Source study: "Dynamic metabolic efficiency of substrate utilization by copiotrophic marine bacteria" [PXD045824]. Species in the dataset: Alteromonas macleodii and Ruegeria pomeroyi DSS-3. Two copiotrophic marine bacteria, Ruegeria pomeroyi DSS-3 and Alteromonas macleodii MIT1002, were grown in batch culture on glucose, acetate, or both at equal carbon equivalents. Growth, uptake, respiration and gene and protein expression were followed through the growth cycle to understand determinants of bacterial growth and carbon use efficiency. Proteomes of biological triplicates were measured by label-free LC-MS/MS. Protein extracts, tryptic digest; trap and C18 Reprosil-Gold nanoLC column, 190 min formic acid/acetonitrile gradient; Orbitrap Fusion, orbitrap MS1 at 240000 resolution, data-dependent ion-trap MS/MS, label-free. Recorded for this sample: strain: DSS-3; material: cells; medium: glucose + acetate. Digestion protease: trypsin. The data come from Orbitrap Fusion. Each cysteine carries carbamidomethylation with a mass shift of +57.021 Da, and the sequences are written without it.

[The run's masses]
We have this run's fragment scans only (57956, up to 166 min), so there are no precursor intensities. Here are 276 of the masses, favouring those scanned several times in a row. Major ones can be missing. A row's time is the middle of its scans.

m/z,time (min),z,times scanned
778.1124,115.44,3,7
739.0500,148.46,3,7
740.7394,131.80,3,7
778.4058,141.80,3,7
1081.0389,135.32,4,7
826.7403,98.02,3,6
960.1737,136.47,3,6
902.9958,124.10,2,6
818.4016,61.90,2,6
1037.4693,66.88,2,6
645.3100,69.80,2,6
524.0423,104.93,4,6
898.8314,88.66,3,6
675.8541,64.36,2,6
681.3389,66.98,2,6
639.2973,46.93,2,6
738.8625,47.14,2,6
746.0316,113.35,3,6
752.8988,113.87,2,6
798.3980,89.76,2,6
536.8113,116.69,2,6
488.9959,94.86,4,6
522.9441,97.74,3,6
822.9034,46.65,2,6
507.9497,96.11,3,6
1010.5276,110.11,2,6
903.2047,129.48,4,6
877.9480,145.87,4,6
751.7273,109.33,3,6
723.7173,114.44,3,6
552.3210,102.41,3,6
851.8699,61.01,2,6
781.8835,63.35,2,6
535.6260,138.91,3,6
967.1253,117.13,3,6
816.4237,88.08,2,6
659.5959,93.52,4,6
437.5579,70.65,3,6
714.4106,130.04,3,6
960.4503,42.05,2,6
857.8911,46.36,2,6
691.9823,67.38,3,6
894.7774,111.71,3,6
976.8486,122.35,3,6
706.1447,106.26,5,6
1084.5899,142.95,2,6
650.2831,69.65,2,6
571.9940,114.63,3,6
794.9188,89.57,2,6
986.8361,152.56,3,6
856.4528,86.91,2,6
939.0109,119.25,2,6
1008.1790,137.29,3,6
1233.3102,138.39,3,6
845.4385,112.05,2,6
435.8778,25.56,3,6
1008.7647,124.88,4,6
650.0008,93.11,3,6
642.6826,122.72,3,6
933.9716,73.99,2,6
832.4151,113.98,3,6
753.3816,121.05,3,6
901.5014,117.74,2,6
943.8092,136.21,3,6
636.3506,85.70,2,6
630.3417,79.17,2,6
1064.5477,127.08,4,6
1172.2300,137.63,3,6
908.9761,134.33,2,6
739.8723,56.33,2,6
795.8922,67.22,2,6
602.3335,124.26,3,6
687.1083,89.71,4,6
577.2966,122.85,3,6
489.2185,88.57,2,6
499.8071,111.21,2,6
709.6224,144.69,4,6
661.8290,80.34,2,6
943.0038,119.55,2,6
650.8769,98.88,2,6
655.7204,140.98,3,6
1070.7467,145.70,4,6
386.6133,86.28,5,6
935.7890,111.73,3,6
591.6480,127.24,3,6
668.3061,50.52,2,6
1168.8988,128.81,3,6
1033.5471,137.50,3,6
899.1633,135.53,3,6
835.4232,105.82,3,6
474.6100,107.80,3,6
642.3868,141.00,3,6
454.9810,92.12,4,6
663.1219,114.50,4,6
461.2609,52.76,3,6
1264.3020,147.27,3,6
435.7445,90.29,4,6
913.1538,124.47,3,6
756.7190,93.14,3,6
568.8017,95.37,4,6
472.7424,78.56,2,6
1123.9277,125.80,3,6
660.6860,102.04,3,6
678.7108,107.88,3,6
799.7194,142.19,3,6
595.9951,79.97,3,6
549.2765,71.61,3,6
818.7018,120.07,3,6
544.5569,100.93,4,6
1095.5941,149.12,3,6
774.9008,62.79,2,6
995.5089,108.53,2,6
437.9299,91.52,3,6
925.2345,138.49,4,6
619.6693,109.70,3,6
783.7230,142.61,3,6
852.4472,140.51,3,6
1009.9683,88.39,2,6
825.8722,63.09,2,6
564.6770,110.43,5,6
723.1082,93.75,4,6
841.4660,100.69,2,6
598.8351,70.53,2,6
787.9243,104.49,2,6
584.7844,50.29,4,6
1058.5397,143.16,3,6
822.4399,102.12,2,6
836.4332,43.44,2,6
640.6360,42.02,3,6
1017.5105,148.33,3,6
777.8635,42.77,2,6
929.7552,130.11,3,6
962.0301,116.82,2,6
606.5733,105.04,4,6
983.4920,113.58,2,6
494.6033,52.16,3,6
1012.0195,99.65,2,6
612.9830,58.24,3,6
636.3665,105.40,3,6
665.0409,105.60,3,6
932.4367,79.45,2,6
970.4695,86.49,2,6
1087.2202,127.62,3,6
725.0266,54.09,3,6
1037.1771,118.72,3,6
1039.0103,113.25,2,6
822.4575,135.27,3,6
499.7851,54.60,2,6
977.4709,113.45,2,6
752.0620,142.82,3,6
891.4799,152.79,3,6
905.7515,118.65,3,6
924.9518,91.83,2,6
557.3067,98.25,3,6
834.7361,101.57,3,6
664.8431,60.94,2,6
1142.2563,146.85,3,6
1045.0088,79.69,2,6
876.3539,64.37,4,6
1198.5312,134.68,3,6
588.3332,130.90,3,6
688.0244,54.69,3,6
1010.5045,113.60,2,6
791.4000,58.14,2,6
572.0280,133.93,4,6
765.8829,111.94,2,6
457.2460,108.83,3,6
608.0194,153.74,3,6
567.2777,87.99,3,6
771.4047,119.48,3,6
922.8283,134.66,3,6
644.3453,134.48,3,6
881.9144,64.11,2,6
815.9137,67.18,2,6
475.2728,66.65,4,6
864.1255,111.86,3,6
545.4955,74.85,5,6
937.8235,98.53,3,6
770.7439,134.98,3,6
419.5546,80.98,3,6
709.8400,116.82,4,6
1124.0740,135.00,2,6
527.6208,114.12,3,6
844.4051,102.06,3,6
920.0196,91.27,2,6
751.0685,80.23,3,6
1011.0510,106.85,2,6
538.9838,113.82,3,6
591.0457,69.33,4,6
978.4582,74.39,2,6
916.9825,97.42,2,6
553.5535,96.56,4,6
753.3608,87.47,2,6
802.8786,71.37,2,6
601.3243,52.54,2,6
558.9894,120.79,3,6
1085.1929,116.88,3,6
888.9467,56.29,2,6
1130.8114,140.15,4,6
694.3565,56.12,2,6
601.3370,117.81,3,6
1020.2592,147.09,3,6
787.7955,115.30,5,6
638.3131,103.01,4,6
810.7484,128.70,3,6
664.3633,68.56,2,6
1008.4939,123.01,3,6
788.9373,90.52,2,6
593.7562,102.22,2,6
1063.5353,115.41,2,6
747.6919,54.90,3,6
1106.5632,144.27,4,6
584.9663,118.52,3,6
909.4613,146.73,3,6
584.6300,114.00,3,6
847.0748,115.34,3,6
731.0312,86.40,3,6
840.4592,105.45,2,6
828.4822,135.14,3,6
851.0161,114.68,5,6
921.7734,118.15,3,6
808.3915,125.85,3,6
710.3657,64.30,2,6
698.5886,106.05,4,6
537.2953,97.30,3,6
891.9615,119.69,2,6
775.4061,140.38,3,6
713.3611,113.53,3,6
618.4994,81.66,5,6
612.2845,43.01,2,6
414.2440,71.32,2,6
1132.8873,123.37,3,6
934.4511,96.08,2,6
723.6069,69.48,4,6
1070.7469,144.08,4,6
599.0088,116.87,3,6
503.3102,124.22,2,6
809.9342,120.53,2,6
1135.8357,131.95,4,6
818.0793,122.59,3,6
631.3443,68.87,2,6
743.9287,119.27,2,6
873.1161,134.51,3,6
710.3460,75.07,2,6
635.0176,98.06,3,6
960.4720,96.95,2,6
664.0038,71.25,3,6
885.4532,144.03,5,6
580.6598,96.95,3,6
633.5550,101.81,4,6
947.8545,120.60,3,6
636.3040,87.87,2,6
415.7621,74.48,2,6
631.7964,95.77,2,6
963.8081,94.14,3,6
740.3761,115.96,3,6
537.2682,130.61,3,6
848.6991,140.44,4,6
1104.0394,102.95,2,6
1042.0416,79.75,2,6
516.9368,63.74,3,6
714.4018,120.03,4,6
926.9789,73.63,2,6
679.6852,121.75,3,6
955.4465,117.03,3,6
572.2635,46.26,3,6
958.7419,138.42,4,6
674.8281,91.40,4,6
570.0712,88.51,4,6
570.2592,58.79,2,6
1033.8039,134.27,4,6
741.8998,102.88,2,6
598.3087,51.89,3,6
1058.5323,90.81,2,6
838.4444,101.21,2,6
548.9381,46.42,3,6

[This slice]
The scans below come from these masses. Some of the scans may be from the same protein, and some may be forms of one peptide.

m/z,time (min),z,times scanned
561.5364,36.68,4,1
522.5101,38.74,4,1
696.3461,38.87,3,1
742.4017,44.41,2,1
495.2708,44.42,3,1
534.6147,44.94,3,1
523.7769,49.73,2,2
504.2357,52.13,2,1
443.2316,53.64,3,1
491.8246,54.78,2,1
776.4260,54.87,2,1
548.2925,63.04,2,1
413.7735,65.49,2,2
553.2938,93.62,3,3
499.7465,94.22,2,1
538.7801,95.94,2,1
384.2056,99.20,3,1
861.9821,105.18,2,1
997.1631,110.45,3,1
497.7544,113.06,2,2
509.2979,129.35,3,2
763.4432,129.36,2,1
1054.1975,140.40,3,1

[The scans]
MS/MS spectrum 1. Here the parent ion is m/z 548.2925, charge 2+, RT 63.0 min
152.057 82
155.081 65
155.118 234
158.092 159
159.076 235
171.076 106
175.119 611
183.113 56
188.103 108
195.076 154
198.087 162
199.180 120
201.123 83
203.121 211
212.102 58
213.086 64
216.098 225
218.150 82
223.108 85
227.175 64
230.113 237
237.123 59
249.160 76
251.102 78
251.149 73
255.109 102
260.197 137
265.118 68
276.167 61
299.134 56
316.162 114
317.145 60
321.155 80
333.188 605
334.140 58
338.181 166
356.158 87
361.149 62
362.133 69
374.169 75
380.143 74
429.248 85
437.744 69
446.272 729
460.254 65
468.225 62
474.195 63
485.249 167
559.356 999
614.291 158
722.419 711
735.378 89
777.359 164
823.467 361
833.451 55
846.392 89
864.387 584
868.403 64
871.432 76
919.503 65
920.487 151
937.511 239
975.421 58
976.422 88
Interpreted peaks:
175.119 → y1 +R
276.167 → y2 +T
333.188 → y3 +G
446.272 → y4 +L
559.356 → y5 +L
722.419 → y6 +Y
823.467 → y7 +T
937.511 → y8 +N
159.076 → b2 +GT
374.169 → b4 +NT
158.092 → y1-NH3
316.162 → y3-NH3
429.248 → y4-NH3
919.503 → y8-H2O
920.487 → y8-NH3
460.254 → y8-H2O++
255.109 → b3-H2O
356.158 → b4-H2O
188.103 → int TN-CO
198.087 → int TN-H2O
199.180 → int LL-CO
216.098 → int TN
227.175 → int LL
237.123 → int TY-CO
265.118 → int TY
Putative peptide: GTNTYLLGTR
Confidence: near certain, 99%
Apparently also in the isolation window: TQSYEFYR, charge 2, m/z 547.25; its peaks: b2 230.113, b3 317.145, y2 338.181, y3 485.249, y4 614.291, y5 777.359, y6 864.387

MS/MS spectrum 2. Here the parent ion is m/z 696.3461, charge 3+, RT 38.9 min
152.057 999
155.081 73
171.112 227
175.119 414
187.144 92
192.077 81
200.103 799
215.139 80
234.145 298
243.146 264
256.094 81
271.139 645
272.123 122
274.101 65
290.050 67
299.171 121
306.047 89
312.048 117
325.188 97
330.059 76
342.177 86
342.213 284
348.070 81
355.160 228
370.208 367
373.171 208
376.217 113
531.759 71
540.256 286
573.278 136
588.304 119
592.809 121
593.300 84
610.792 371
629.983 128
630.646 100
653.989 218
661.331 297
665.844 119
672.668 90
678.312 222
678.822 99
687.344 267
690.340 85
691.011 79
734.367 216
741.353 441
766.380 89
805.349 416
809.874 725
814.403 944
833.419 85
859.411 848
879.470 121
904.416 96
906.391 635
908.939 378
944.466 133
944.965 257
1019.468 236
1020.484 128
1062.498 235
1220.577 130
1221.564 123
Interpreted peaks:
175.119 → y1 +R
588.304 → y6
814.403 → y8 +PE
592.809 → y11++ +VRD
661.331 → y12++ +H
741.353 → y13++ +C
809.874 → y14++ +H
859.411 → y15++ +V
908.939 → y16++ +V
944.466 → y17++ +A
629.983 → y17+++
672.668 → y19+++ +GA
200.103 → b3 +AGA
271.139 → b4 +A
370.208 → b5 +V
342.177 → y3-NH3
243.146 → a4
342.213 → a5
690.340 → precursor-H2O+++
171.112 → int AV
299.171 → int GAAV
944.965 → y17++ M+1
Putative peptide: AGAAVVHCHVRDPETGAPSR
Confidence: near certain, 99%

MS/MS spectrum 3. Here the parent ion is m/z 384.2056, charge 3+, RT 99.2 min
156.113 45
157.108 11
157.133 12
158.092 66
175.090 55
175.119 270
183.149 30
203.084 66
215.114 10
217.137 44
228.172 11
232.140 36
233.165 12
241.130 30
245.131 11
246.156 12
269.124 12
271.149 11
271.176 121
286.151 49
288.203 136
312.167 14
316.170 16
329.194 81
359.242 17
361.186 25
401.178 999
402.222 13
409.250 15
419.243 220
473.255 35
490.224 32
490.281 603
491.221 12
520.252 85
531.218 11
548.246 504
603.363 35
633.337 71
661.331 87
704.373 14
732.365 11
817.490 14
Interpreted peaks:
175.119 → y1 +R
288.203 → y2 +L
419.243 → y3 +M
490.281 → y4 +A
603.363 → y5 +L
286.151 → b2 +RE
401.178 → b3 +D
548.246 → b4 +F
661.331 → b5 +L
732.365 → b6 +A
157.108 → y1-H2O
158.092 → y1-NH3
271.176 → y2-NH3
473.255 → y4-NH3
269.124 → b2-NH3
531.218 → b4-NH3
520.252 → a4
633.337 → a5
704.373 → a6
175.090 → int AM-CO
203.084 → int AM
217.137 → int ML-CO
245.131 → int ML
316.170 → int LAM
Putative peptide: REDFLAMLR
Confidence: near certain, 99%

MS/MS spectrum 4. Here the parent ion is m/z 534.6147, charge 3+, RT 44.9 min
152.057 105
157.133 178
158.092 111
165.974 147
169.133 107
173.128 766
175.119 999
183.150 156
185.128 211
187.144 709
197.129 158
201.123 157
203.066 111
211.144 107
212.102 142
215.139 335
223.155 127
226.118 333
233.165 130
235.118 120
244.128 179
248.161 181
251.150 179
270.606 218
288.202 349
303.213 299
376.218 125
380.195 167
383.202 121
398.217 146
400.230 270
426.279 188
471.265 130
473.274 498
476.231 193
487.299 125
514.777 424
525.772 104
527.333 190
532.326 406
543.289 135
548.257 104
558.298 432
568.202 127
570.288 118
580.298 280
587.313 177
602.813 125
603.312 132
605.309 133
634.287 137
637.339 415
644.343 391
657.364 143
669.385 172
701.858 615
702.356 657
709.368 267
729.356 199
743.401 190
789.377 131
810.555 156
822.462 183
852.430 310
Interpreted peaks:
175.119 → y1 +R
400.230 → y4 +PGA
471.265 → y5 +A
558.298 → y6 +S
657.364 → y7 +V
525.772 → y11++
602.813 → y13++ +PG
398.217 → b3 +LFH
158.092 → y1-NH3
383.202 → y4-NH3
233.165 → a2
603.312 → y13++ M+1
Putative peptide: LFHPGHGAQVSAPGAR
Confidence: very likely, 90%

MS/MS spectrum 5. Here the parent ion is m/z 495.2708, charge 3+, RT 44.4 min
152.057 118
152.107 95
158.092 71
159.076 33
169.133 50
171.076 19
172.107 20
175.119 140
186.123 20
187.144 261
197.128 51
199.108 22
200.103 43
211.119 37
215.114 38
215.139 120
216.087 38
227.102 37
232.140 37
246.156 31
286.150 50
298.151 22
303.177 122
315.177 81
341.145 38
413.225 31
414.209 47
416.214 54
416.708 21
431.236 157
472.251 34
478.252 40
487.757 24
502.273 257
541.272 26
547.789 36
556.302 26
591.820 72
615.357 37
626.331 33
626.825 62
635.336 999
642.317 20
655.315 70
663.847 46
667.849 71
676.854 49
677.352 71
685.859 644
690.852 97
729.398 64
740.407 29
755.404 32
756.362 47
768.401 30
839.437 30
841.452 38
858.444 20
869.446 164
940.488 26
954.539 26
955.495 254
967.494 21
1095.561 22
Interpreted peaks:
175.119 → y1 +R
232.140 → y2 +G
303.177 → y3 +A
431.236 → y4 +Q
502.273 → y5 +A
615.357 → y6 +I
729.398 → y7 +N
858.444 → y8 +E
955.495 → y9 +P
478.252 → y9++
556.302 → y10++ +R
591.820 → y11++ +A
635.336 → y12++ +S
685.859 → y13++ +T
215.139 → b2 +LT
755.404 → b7
869.446 → b8 +N
158.092 → y1-NH3
215.114 → y2-NH3
286.150 → y3-NH3
413.225 → y4-H2O
414.209 → y4-NH3
547.789 → y10-NH3++
626.331 → y12-H2O++
676.854 → y13-H2O++
677.352 → y13-NH3++
197.128 → b2-H2O
187.144 → a2
841.452 → a8
159.076 → int SA
172.107 → int AQ-CO
199.108 → int PE-CO
200.103 → int AQ
227.102 → int PE
315.177 → int SAR
341.145 → int PEN
Putative peptide: LTSARPENIAQAGR
Confidence: near certain, 99%

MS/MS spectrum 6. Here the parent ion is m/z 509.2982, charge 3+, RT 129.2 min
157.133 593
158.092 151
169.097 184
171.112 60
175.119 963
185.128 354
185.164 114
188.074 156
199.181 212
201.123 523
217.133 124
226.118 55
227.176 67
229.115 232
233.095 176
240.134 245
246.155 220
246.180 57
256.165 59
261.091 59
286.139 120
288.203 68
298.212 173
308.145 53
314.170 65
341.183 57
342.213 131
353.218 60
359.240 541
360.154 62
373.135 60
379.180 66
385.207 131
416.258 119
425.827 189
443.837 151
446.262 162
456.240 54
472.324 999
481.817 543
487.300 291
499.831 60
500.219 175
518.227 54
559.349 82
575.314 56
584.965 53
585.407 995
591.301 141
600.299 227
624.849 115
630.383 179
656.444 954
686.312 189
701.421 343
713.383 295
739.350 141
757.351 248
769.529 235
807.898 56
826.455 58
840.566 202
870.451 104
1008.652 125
Interpreted peaks:
175.119 → y1 +R
246.155 → y2 +A
359.240 → y3 +L
472.324 → y4 +I
585.407 → y5 +L
656.444 → y6 +A
769.529 → y7 +L
840.566 → y8 +A
1008.652 → y10 +PA
229.115 → b2 +VE
286.139 → b3 +G
518.227 → b5 +MT
686.312 → b7 +PA
757.351 → b8 +A
158.092 → y1-NH3
342.213 → y3-NH3
500.219 → b5-H2O
739.350 → b8-H2O
201.123 → a2
157.133 → int AL-CO
169.097 → int PA
185.128 → int AL
199.181 → int LI-CO
227.176 → int LI
233.095 → int MT
240.134 → int PAA
256.165 → int AAL
298.212 → int LAL
341.183 → int TPAA
353.218 → int PAAL
Putative peptide: VEGMTPAALALILAR
Confidence: near certain, 99%

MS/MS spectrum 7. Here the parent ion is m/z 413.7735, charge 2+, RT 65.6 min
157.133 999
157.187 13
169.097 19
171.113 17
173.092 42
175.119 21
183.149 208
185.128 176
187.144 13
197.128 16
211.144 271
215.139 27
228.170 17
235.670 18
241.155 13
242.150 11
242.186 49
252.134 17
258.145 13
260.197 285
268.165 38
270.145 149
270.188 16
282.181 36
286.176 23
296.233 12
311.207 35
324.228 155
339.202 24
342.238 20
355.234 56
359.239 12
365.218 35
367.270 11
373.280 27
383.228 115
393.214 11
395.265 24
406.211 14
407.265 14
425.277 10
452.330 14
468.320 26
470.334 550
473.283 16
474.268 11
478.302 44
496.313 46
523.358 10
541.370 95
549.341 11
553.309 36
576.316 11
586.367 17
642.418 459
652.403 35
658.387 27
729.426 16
Interpreted peaks:
260.197 → y2 +LK
373.280 → y3 +I
470.334 → y4 +P
235.670 → y4++
541.370 → y5 +A
642.418 → y6 +T
185.128 → b2 +AI
286.176 → b3 +T
242.186 → y2-H2O
268.165 → b3-H2O
339.202 → b4-H2O
549.341 → b6-H2O
157.133 → a2
169.097 → int AP
173.092 → int TA
183.149 → int PI-CO
187.144 → int IT-CO
197.128 → int IT-H2O
211.144 → int PI
215.139 → int IT
252.134 → int TAP-H2O
270.145 → int TAP
282.181 → int API
324.228 → int PIL
383.228 → int ITAP
395.265 → int APIL
Putative peptide: AITAPILK
Confidence: near certain, 99%

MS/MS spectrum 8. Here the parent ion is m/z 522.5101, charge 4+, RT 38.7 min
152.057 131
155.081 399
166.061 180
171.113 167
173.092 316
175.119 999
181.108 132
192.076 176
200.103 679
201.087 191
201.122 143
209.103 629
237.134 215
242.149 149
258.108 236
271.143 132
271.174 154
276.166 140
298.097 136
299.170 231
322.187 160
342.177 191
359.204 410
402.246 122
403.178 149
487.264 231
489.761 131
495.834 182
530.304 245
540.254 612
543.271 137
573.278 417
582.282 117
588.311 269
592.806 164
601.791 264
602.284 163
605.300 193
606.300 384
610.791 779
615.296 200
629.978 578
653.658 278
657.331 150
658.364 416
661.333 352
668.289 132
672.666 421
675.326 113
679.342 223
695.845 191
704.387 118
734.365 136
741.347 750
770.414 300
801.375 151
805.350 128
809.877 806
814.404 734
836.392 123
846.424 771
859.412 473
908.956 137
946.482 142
Same neutral mass as scan 2, at another charge and at about the same time. The peaks in common include that scan's y8, y11++, y12++, y13++, y14++, y15++, y17+++ and y19+++.
Interpreted peaks:
175.119 → y1 +R
359.204 → y3 +PS
487.264 → y5 +GA
588.311 → y6 +T
814.404 → y8 +PE
543.271 → y10++ +RD
592.806 → y11++ +V
661.333 → y12++ +H
741.347 → y13++ +C
809.877 → y14++ +H
540.254 → y14+++
859.412 → y15++ +V
573.278 → y15+++
606.300 → y16+++ +V
629.978 → y17+++ +A
653.658 → y18+++ +A
672.666 → y19+++ +G
200.103 → b3 +AGA
271.143 → b4 +A
342.177 → y3-NH3
171.113 → int AV
237.134 → int VH
242.149 → int AAV
298.097 → int HC
299.170 → int GAAV
Putative peptide: AGAAVVHCHVRDPETGAPSR
Confidence: near certain, 99%

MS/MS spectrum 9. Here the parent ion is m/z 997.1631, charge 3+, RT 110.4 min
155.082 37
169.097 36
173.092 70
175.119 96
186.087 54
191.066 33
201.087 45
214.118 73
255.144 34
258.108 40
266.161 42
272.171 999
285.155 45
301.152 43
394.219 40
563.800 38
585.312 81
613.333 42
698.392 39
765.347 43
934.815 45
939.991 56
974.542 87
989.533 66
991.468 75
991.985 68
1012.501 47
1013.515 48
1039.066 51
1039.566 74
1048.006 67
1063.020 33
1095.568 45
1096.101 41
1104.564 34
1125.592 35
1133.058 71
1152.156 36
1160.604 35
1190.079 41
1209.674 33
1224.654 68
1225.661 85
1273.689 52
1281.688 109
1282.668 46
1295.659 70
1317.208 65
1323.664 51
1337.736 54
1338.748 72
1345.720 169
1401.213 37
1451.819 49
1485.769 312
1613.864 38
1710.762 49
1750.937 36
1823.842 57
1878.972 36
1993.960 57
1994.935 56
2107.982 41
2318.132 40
Interpreted peaks:
175.119 → y1 +R
272.171 → y2 +P
765.347 → y6
991.468 → y17++
1048.006 → y18++ +L
1133.058 → y20++ +GI
1190.079 → y21++ +N
1323.664 → y24++ +GPL
214.118 → b3 +AAA
255.144 → y2-NH3
989.533 → b11-H2O
155.082 → int GP
201.087 → int AE
258.108 → int AEG
285.155 → int LNG
Putative peptide: AAAEGPLNGILGYEERPLVSADYTNDPR isolated at M+1
Confidence: very likely, 90%
Apparently also in the isolation window: TAQGAGSDLIVVGAHKPDLADYLLGPNAAR, charge 3, m/z 997.53; its peaks: b2 173.092, b3 301.152, y6 585.312, y7 698.392, y9 974.542, y11 1160.604, y12 1273.689, y14 1485.769, y15 1613.864, y18 1878.972

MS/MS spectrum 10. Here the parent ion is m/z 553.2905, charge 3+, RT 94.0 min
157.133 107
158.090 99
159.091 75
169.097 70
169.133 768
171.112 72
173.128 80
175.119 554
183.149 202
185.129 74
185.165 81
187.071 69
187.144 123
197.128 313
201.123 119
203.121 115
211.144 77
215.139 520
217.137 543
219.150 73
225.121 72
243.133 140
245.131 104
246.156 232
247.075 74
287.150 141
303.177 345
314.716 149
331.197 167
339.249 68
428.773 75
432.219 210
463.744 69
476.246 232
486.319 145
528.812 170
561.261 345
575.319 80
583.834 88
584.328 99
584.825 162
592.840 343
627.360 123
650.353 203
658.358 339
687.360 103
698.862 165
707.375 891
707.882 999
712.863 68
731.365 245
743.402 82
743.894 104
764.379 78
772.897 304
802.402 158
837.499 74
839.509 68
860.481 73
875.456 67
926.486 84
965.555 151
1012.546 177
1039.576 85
Interpreted peaks:
175.119 → y1 +R
246.156 → y2 +A
314.716 → y5++ +RIL
428.773 → y7++ +ID
528.812 → y9++ +AE
592.840 → y10++ +Q
650.353 → y11++ +D
707.375 → y12++ +N
772.897 → y13++ +M
245.131 → b2 +LM
158.090 → y1-NH3
839.509 → y7-NH3
583.834 → y10-H2O++
584.328 → y10-NH3++
698.862 → y12-NH3++
764.379 → y13-NH3++
217.137 → a2
707.882 → y12++ M+1
Putative peptide: LMNDQAEIDRILAR
Confidence: very likely, 90%

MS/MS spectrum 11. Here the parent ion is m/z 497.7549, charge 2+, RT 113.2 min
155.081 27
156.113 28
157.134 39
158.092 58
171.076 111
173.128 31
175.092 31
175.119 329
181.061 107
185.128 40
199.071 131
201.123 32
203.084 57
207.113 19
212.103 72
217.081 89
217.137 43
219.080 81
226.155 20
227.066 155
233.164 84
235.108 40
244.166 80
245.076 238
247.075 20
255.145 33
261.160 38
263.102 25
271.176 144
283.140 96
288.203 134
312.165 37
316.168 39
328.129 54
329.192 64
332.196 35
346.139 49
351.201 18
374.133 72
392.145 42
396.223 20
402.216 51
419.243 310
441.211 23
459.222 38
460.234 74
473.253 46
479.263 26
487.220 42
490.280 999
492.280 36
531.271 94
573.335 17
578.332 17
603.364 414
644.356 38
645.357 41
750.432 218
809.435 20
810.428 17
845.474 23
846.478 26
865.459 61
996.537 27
Against scan 3, this peptide measures about 156.10 Da lighter. Recurring here: scan 3's y1, y2, y3, y4 and y5. Moved by the same mass: scan 3's b3 to 245.076 (b2 here), b4 to 392.145 (b3 here).
Interpreted peaks:
175.119 → y1 +R
288.203 → y2 +L
419.243 → y3 +M
490.280 → y4 +A
603.364 → y5 +L
750.432 → y6 +F
865.459 → y7 +D
245.076 → b2 +ED
392.145 → b3 +F
158.092 → y1-NH3
271.176 → y2-NH3
402.216 → y3-NH3
473.253 → y4-NH3
227.066 → b2-H2O
374.133 → b3-H2O
487.220 → b4-H2O
217.081 → a2
157.134 → int LA-CO
185.128 → int LA
203.084 → int AM
233.164 → int FL-CO
235.108 → int DF-CO
261.160 → int FL
263.102 → int DF
316.168 → int LAM
332.196 → int FLA
Putative peptide: EDFLAMLR
Confidence: near certain, 99%

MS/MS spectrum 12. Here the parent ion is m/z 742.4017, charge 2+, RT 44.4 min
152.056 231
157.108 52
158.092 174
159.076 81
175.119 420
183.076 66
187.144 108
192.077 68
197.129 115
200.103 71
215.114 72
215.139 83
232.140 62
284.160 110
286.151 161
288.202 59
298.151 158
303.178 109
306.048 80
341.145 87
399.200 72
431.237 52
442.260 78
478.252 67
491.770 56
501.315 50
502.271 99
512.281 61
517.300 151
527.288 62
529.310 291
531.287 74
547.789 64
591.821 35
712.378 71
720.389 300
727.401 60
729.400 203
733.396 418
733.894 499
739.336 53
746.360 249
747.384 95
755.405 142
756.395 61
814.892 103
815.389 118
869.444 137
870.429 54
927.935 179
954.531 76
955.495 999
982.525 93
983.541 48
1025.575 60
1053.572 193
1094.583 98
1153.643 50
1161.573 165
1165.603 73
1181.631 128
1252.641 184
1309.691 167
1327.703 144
Same neutral mass as scan 5, at another charge and at about the same time. The peaks in common include that scan's y2, y3, y4, y5, y7, y9, y9++ and y11++.
Interpreted peaks:
175.119 → y1 +R
232.140 → y2 +G
303.178 → y3 +A
431.237 → y4 +Q
502.271 → y5 +A
729.400 → y7 +NI
955.495 → y9 +PE
478.252 → y9++
591.821 → y11++ +AR
215.139 → b2 +LT
529.310 → b5 +SAR
755.405 → b7 +PE
869.444 → b8 +N
982.525 → b9 +I
491.770 → b9++
1053.572 → b10 +A
527.288 → b10++
1181.631 → b11 +Q
1309.691 → b13 +AG
157.108 → y1-H2O
158.092 → y1-NH3
215.114 → y2-NH3
286.151 → y3-NH3
712.378 → y7-NH3
547.789 → y10-NH3++
1165.603 → y11-NH3
197.129 → b2-H2O
284.160 → b3-H2O
512.281 → b5-NH3
187.144 → a2
501.315 → a5
954.531 → a9
1025.575 → a10
733.396 → precursor-H2O++
733.894 → precursor-NH3++
159.076 → int SA
200.103 → int AQ
341.145 → int PEN
Putative peptide: LTSARPENIAQAGR
Confidence: near certain, 99%

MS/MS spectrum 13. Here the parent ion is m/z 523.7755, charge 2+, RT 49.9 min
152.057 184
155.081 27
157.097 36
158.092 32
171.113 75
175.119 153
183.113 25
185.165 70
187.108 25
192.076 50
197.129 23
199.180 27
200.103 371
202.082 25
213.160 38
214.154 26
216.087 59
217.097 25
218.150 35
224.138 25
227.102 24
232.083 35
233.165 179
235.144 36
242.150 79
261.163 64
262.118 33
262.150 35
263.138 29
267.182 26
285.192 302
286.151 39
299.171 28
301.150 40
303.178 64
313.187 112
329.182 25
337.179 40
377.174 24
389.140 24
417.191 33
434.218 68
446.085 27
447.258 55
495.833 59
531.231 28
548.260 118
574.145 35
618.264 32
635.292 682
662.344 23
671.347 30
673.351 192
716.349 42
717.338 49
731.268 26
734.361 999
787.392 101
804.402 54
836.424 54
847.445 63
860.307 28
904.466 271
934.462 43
Interpreted peaks:
175.119 → y1 +R
303.178 → y3 +GA
434.218 → y4 +M
548.260 → y5 +N
635.292 → y6 +S
734.361 → y7 +V
847.445 → y8 +I
904.466 → y9 +G
200.103 → b3 +AAG
313.187 → b4 +I
158.092 → y1-NH3
286.151 → y3-NH3
417.191 → y4-NH3
531.231 → y5-NH3
618.264 → y6-NH3
716.349 → y7-H2O
717.338 → y7-NH3
285.192 → a4
171.113 → int GI
185.165 → int IV-CO
187.108 → int VS
202.082 → int SN
213.160 → int IV
242.150 → int AGI
301.150 → int VSN
Putative peptide: AAGIVSNMGAR
Confidence: near certain, 99%

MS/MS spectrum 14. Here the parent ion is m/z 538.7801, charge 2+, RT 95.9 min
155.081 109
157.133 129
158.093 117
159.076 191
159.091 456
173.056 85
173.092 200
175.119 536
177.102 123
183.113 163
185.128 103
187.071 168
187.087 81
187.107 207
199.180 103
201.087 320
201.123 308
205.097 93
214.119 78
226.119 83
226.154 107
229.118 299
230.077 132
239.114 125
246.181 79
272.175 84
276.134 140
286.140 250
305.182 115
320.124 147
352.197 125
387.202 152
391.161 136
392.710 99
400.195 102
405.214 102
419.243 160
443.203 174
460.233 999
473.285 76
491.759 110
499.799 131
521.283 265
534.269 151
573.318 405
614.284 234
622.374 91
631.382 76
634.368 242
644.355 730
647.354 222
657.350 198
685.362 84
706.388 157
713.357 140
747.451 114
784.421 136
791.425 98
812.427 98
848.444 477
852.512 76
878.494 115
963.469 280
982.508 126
Interpreted peaks:
175.119 → y1 +R
460.233 → y4 +PMG
573.318 → y5 +L
644.355 → y6 +A
791.425 → y7 +F
848.444 → y8 +G
963.469 → y9 +D
229.118 → b2 +LD
286.140 → b3 +G
158.093 → y1-NH3
443.203 → y4-NH3
201.123 → a2
276.134 → int GFA
320.124 → int DGF
391.161 → int DGFA
Putative peptide: LDGFALPMGR
Confidence: near certain, 99%

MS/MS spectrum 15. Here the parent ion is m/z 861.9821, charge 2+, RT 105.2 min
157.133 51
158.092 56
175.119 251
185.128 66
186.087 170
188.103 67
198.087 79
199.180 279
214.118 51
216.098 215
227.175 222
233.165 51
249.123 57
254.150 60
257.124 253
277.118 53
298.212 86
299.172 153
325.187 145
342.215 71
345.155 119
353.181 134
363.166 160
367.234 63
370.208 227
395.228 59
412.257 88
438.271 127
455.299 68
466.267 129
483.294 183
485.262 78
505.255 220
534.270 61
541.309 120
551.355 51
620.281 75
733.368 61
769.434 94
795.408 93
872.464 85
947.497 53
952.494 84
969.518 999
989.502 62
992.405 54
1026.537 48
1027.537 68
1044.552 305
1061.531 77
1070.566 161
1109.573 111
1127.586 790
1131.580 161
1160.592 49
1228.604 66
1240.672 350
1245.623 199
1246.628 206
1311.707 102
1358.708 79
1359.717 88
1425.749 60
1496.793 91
Interpreted peaks:
175.119 → y1 +R
534.270 → y4 +MLD
872.464 → y7 +PQI
969.518 → y8 +P
485.262 → y8++
1070.566 → y9 +T
1127.586 → y10 +G
1240.672 → y11 +L
1311.707 → y12 +A
1425.749 → y13 +N
1496.793 → y14 +A
227.175 → b2 +LI
298.212 → b3 +A
412.257 → b4 +N
483.294 → b5 +A
158.092 → y1-NH3
952.494 → y8-NH3
1109.573 → y10-H2O
395.228 → b4-NH3
466.267 → b5-NH3
199.180 → a2
455.299 → a5
157.133 → int IA-CO
185.128 → int IA
186.087 → int AN
257.124 → int ANA
299.172 → int IAN
353.181 → int GTPP
370.208 → int IANA
Putative peptide: LIANALGTPPQIMLDR
Confidence: near certain, 99%
Apparently also in the isolation window: NTFLNSPTLLDAQMR, charge 2, m/z 860.94; its peaks: b2 216.098, b3 363.166, y4 505.255, y5 620.281, y6 733.368, y8 947.497, y9 1044.552, y10 1131.580, y11 1245.623, y12 1358.708

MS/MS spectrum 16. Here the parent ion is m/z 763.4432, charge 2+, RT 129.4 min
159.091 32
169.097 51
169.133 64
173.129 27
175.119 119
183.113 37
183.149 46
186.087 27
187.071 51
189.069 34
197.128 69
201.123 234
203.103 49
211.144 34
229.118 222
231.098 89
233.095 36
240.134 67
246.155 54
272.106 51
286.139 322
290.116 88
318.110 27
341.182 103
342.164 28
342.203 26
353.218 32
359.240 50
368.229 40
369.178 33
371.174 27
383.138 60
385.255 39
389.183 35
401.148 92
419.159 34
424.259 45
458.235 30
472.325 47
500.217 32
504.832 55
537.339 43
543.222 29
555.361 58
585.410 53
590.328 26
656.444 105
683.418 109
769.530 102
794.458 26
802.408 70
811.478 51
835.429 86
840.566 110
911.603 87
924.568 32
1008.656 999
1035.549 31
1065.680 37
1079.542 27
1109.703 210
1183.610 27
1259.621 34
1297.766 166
The same neutral mass as scan 6, at another charge and at about the same time. Shared peaks include that scan's y2, y3, y4, y5, y6, y7, y8 and y10.
Interpreted peaks:
175.119 → y1 +R
246.155 → y2 +A
359.240 → y3 +L
472.325 → y4 +I
585.410 → y5 +L
656.444 → y6 +A
769.530 → y7 +L
840.566 → y8 +A
911.603 → y9 +A
1008.656 → y10 +P
504.832 → y10++
1109.703 → y11 +T
555.361 → y11++
1297.766 → y13 +GM
229.118 → b2 +VE
286.139 → b3 +G
500.217 → b5-H2O
201.123 → a2
169.097 → int PA
187.071 → int EG
189.069 → int GM
233.095 → int MT
240.134 → int PAA
272.106 → int GMT-H2O
290.116 → int GMT
318.110 → int EGM
341.182 → int TPAA
353.218 → int PAAL
419.159 → int EGMT
537.339 → int PAALAL
Putative peptide: VEGMTPAALALILAR
Confidence: near certain, 99%
Apparently also in the isolation window: TEIDPLPAMAEAAAHGPVGVPVIQGAGLPLR, charge 4, m/z 762.67; its peaks: b2 231.098, y3 385.255, y7 683.418, y8 811.478, y9 924.568

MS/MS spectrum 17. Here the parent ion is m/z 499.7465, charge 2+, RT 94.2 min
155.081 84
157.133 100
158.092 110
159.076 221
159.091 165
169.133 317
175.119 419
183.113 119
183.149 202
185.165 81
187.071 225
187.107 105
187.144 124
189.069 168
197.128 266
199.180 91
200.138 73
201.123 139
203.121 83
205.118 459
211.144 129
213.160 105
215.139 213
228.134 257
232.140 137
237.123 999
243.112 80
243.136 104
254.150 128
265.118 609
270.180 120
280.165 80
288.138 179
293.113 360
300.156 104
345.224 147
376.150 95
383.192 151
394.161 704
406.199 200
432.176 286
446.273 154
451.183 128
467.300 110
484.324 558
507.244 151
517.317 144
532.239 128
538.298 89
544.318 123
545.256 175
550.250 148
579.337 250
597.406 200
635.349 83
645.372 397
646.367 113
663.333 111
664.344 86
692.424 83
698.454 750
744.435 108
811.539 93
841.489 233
Interpreted peaks:
205.118 → y2 +VS
265.118 → b2 +TY
394.161 → b3 +E
507.244 → b4 +I
663.333 → b6 +VG
187.107 → y2-H2O
376.150 → b3-H2O
237.123 → a2
270.180 → int IVG
288.138 → int VGM
406.199 → int YEI
Putative peptide: TYEIVGMVS
Confidence: near certain, 99%
Apparently also in the isolation window: DAITLPLVR, charge 2, m/z 499.31; its peaks: y1 175.119, b2 187.071, b3 300.156, y4 484.324, y5 597.406, y6 698.454, y7 811.539

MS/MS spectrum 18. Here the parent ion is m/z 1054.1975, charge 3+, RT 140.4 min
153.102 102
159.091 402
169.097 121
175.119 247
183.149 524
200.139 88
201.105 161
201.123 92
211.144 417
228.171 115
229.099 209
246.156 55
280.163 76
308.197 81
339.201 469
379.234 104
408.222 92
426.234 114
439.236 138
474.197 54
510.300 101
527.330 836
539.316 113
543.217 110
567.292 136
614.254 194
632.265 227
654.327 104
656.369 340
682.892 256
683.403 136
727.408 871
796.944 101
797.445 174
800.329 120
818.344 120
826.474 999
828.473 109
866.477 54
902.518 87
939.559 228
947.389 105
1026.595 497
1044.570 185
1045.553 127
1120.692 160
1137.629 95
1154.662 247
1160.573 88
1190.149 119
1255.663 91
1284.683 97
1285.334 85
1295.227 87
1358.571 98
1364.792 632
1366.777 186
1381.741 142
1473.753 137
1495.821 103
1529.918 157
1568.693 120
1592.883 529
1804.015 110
Interpreted peaks:
175.119 → y1 +R
246.156 → y2 +A
527.330 → y5 +PAL
656.369 → y6 +E
727.408 → y7 +A
826.474 → y8 +V
939.559 → y9 +L
1026.595 → y10 +S
1154.662 → y11 +Q
1364.792 → y13 +PL
682.892 → y13++
1495.821 → y14 +M
1592.883 → y15 +P
796.944 → y15++
632.265 → b6
818.344 → b7 +W
947.389 → b8 +E
1358.571 → b13
1568.693 → b15 +PL
510.300 → y5-NH3
1137.629 → y11-NH3
543.217 → b5-H2O
614.254 → b6-H2O
800.329 → b7-H2O
169.097 → int PA
183.149 → int PL-CO
201.105 → int PM-CO
201.123 → int SL
211.144 → int PL
229.099 → int PM
308.197 → int PLP
339.201 → int PLQ
379.234 → int PAPL
426.234 → int PLQS
439.236 → int PLPM
474.197 → int AWTD
539.316 → int PLQSL
567.292 → int PMPLQ
654.327 → int PMPLQS
159.091 → Imm-W
797.445 → y15++ M+1
Putative peptide: SAWTDAWEADGPAPLPMPLQSLVAEPALAR
Confidence: near certain, 99%

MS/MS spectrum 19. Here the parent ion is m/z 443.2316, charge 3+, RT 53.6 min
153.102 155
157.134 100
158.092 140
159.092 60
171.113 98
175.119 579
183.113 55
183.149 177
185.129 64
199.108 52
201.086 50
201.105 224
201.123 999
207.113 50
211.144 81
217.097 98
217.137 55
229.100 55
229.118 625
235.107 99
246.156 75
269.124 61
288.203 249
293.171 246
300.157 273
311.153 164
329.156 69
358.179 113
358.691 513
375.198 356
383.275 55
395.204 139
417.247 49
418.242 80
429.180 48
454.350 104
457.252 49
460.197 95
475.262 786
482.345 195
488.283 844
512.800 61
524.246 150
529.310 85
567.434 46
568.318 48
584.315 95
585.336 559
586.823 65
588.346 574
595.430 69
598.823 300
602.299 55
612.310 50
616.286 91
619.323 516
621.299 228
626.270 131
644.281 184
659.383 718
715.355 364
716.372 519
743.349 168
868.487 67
Interpreted peaks:
175.119 → y1 +R
375.198 → y3 +AE
488.283 → y4 +L
585.336 → y5 +P
293.171 → y5++
868.487 → y8 +PSV
512.800 → y9++ +R
598.823 → y11++ +GD
460.197 → b4
644.281 → b6 +PS
743.349 → b7 +V
158.092 → y1-NH3
626.270 → b6-H2O
616.286 → a6
715.355 → a7
329.156 → int GDR
Putative peptide: MGDRPSVPLAER
Confidence: near certain, 99%

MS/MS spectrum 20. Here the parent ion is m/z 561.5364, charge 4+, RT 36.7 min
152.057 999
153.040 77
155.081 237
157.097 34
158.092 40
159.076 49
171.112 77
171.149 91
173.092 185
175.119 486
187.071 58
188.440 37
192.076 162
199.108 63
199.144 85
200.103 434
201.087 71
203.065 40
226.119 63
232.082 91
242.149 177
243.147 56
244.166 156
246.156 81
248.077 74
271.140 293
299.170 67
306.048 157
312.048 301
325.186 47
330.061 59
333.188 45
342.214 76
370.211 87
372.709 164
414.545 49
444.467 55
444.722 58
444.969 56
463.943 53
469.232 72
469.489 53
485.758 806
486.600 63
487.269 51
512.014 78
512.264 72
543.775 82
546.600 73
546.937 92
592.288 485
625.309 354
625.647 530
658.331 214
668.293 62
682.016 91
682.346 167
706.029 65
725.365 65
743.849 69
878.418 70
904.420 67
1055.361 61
Relative to scan 2, this peptide measures about 156.10 Da heavier. Shared peaks include scan 2's b3, b4, b5 and y1. Shifted by that mass, divided by the ion's charge: that scan's y17+++ to 682.016 (y18+++ here).
Interpreted peaks:
175.119 → y1 +R
372.709 → y7++
485.758 → y9++ +PE
414.545 → y11+++ +RD
546.600 → y14+++ +CHV
592.288 → y15+++ +H
625.309 → y16+++ +V
658.331 → y17+++ +V
682.016 → y18+++ +A
543.775 → y20++++ +GA
200.103 → b3 +AGA
271.140 → b4 +A
370.211 → b5 +V
158.092 → y1-NH3
243.147 → a4
342.214 → a5
226.119 → int GAP
242.149 → int AAV
299.170 → int GAAV
546.937 → y14+++ M+1
625.647 → y16+++ M+1
682.346 → y18+++ M+1
Putative peptide: AGAAVVHCHVRDPETGAPSRR
Confidence: very likely, 90%

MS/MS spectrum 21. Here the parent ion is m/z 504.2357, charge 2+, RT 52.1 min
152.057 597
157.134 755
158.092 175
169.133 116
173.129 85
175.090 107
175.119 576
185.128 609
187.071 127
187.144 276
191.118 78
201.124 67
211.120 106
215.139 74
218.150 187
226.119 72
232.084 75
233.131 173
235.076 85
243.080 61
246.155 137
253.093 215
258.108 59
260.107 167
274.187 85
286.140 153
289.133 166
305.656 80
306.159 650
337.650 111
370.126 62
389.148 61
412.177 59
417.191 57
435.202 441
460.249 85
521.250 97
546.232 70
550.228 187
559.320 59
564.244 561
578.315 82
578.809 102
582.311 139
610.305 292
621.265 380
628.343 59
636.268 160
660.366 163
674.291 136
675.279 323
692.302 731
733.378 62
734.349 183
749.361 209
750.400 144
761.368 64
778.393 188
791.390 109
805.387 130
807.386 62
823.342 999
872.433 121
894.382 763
Interpreted peaks:
175.119 → y1 +R
306.159 → y2 +M
435.202 → y3 +E
564.244 → y4 +E
692.302 → y5 +Q
823.342 → y6 +M
412.177 → y6++
894.382 → y7 +A
185.128 → b2 +LA
158.092 → y1-NH3
289.133 → y2-NH3
417.191 → y3-H2O
546.232 → y4-H2O
674.291 → y5-H2O
675.279 → y5-NH3
337.650 → y5-H2O++
157.134 → a2
258.108 → int QE
260.107 → int MQ
389.148 → int MQE
Putative peptide: LAMQEEMR
Confidence: near certain, 99%

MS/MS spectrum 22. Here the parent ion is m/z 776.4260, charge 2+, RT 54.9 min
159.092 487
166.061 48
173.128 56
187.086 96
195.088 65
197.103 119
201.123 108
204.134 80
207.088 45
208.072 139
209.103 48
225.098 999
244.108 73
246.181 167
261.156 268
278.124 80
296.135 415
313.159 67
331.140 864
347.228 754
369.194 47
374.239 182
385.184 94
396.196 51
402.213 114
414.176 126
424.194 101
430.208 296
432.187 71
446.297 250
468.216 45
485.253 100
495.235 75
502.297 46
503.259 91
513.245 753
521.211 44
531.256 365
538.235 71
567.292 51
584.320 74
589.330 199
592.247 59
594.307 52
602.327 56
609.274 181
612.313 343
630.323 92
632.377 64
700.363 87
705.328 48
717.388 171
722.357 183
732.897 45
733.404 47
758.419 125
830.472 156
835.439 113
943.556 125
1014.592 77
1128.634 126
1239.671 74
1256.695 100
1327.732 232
Interpreted peaks:
630.323 → b6
331.140 → b3-H2O
612.313 → b6-H2O
602.327 → a6
Putative peptide: FSNLPAYAFPRLR
Confidence: long shot, 15%
Close rivals: LNLPFDSYRVSIK, long shot, 10%

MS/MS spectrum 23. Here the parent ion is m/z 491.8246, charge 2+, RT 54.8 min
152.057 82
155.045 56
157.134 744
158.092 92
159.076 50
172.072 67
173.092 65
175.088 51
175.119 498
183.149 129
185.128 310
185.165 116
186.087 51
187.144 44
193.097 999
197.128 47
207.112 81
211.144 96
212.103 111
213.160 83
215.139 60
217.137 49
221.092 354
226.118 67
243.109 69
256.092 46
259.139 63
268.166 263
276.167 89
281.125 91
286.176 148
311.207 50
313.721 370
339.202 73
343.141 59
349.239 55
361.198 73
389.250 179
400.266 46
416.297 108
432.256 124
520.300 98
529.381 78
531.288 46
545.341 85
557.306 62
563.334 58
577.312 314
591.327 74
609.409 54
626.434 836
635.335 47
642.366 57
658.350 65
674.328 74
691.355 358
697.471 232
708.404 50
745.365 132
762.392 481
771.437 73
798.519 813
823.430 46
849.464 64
Relative to scan 7, this peptide measures about 156.10 Da heavier. Recurring here: scan 7's b2 and b3. Moved by the same mass, divided by the ion's charge: scan 7's y2 to 416.297 (y3 here), y3 to 529.381 (y4 here), y4 to 626.434 (y5 here), y4++ to 313.721 (y5++ here), y5 to 697.471 (y6 here).
Interpreted peaks:
175.119 → y1 +R
416.297 → y3 +LK
529.381 → y4 +I
626.434 → y5 +P
313.721 → y5++
697.471 → y6 +A
349.239 → y6++
798.519 → y7 +T
185.128 → b2 +AI
286.176 → b3 +T
158.092 → y1-NH3
609.409 → y5-NH3
268.166 → b3-H2O
339.202 → b4-H2O
157.134 → a2
173.092 → int TA
183.149 → int PI-CO
187.144 → int IT-CO
197.128 → int IT-H2O
211.144 → int PI
215.139 → int IT
Putative peptide: AITAPILKR
Confidence: near certain, 99%
Apparently also in the isolation window: ASDYISAVR, charge 2, m/z 491.25; its peaks: b2 159.076, y4 432.256, y5 545.341, y6 708.404, y7 823.430

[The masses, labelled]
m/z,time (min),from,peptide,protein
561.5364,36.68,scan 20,AGAAVVHCHVRDPETGAPSRR,NADPH dependent quinone reductase (Q5LTH9)
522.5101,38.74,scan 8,AGAAVVHCHVRDPETGAPSR,NADPH dependent quinone reductase (Q5LTH9)
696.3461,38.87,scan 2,AGAAVVHCHVRDPETGAPSR,NADPH dependent quinone reductase (Q5LTH9)
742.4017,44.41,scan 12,LTSARPENIAQAGR,mnmG
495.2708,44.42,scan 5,LTSARPENIAQAGR,mnmG
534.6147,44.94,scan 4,LFHPGHGAQVSAPGAR,Metallo-beta-lactamase family protein (Q5LRF5)
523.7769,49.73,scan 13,AAGIVSNMGAR,NADPH dependent quinone reductase (Q5LTH9)
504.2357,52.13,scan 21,LAMQEEMR,mnmG
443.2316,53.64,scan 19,MGDRPSVPLAER,mnmG
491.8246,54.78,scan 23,AITAPILKR,trpS
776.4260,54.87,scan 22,FSNLPAYAFPRLR (only a guess),-
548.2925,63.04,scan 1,GTNTYLLGTR,Metallo-beta-lactamase family protein (Q5LRF5)
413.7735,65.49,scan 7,AITAPILK,trpS
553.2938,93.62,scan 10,LMNDQAEIDRILAR,trpS
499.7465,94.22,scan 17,TYEIVGMVS,trpS
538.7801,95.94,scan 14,LDGFALPMGR,mnmG
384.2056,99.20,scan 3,REDFLAMLR,Antibiotic biosynthesis monooxygenase domain protein (Q5LW80)
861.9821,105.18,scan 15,LIANALGTPPQIMLDR,"Oxidoreductase, 2-nitropropane dioxygenase family (Q5LVW5)"
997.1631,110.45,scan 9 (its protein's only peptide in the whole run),AAAEGPLNGILGYEERPLVSADYTNDPR isolated at M+1,gap-4 (rests on one peptide)
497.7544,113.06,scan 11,EDFLAMLR,Antibiotic biosynthesis monooxygenase domain protein (Q5LW80)
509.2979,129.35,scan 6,VEGMTPAALALILAR,mnmG
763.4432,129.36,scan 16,VEGMTPAALALILAR,mnmG
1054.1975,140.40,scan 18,SAWTDAWEADGPAPLPMPLQSLVAEPALAR,"Oxidoreductase, 2-nitropropane dioxygenase family (Q5LVW5)"

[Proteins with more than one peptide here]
- Scans 1 and 4: 2 peptides of Metallo-beta-lactamase family protein (SPO2174, Q5LRF5). These scans cover residues 37-46 and 212-227 of its 305 residues.
- Scans 2, 8, 13 and 20: 3 peptides of NADPH dependent quinone reductase (SPO1435, Q5LTH9). These scans cover residues 41-61 and 270-280 of its 301 residues.
- Scans 3 and 11: 2 peptides of Antibiotic biosynthesis monooxygenase domain protein (SPO0462, Q5LW80). These scans cover residues 68-76 of its 108 residues.
- Scans 5, 6, 12, 14, 16, 19 and 21: 5 peptides of tRNA uridine 5-carboxymethylaminomethyl modification enzyme MnmG (mnmG, Q5LWF3). These scans cover residues 105-112, 174-195 and 584-612 of its 622 residues.
- Scans 7, 10, 17 and 23: 4 peptides of Tryptophan--tRNA ligase (trpS, Q5LWF0). These scans cover residues 301-314 and 321-338 of its 338 residues.
- Scans 15 and 18: 2 peptides of Oxidoreductase, 2-nitropropane dioxygenase family (SPO0580, Q5LVW5). These scans cover residues 145-160 and 290-319 of its 376 residues.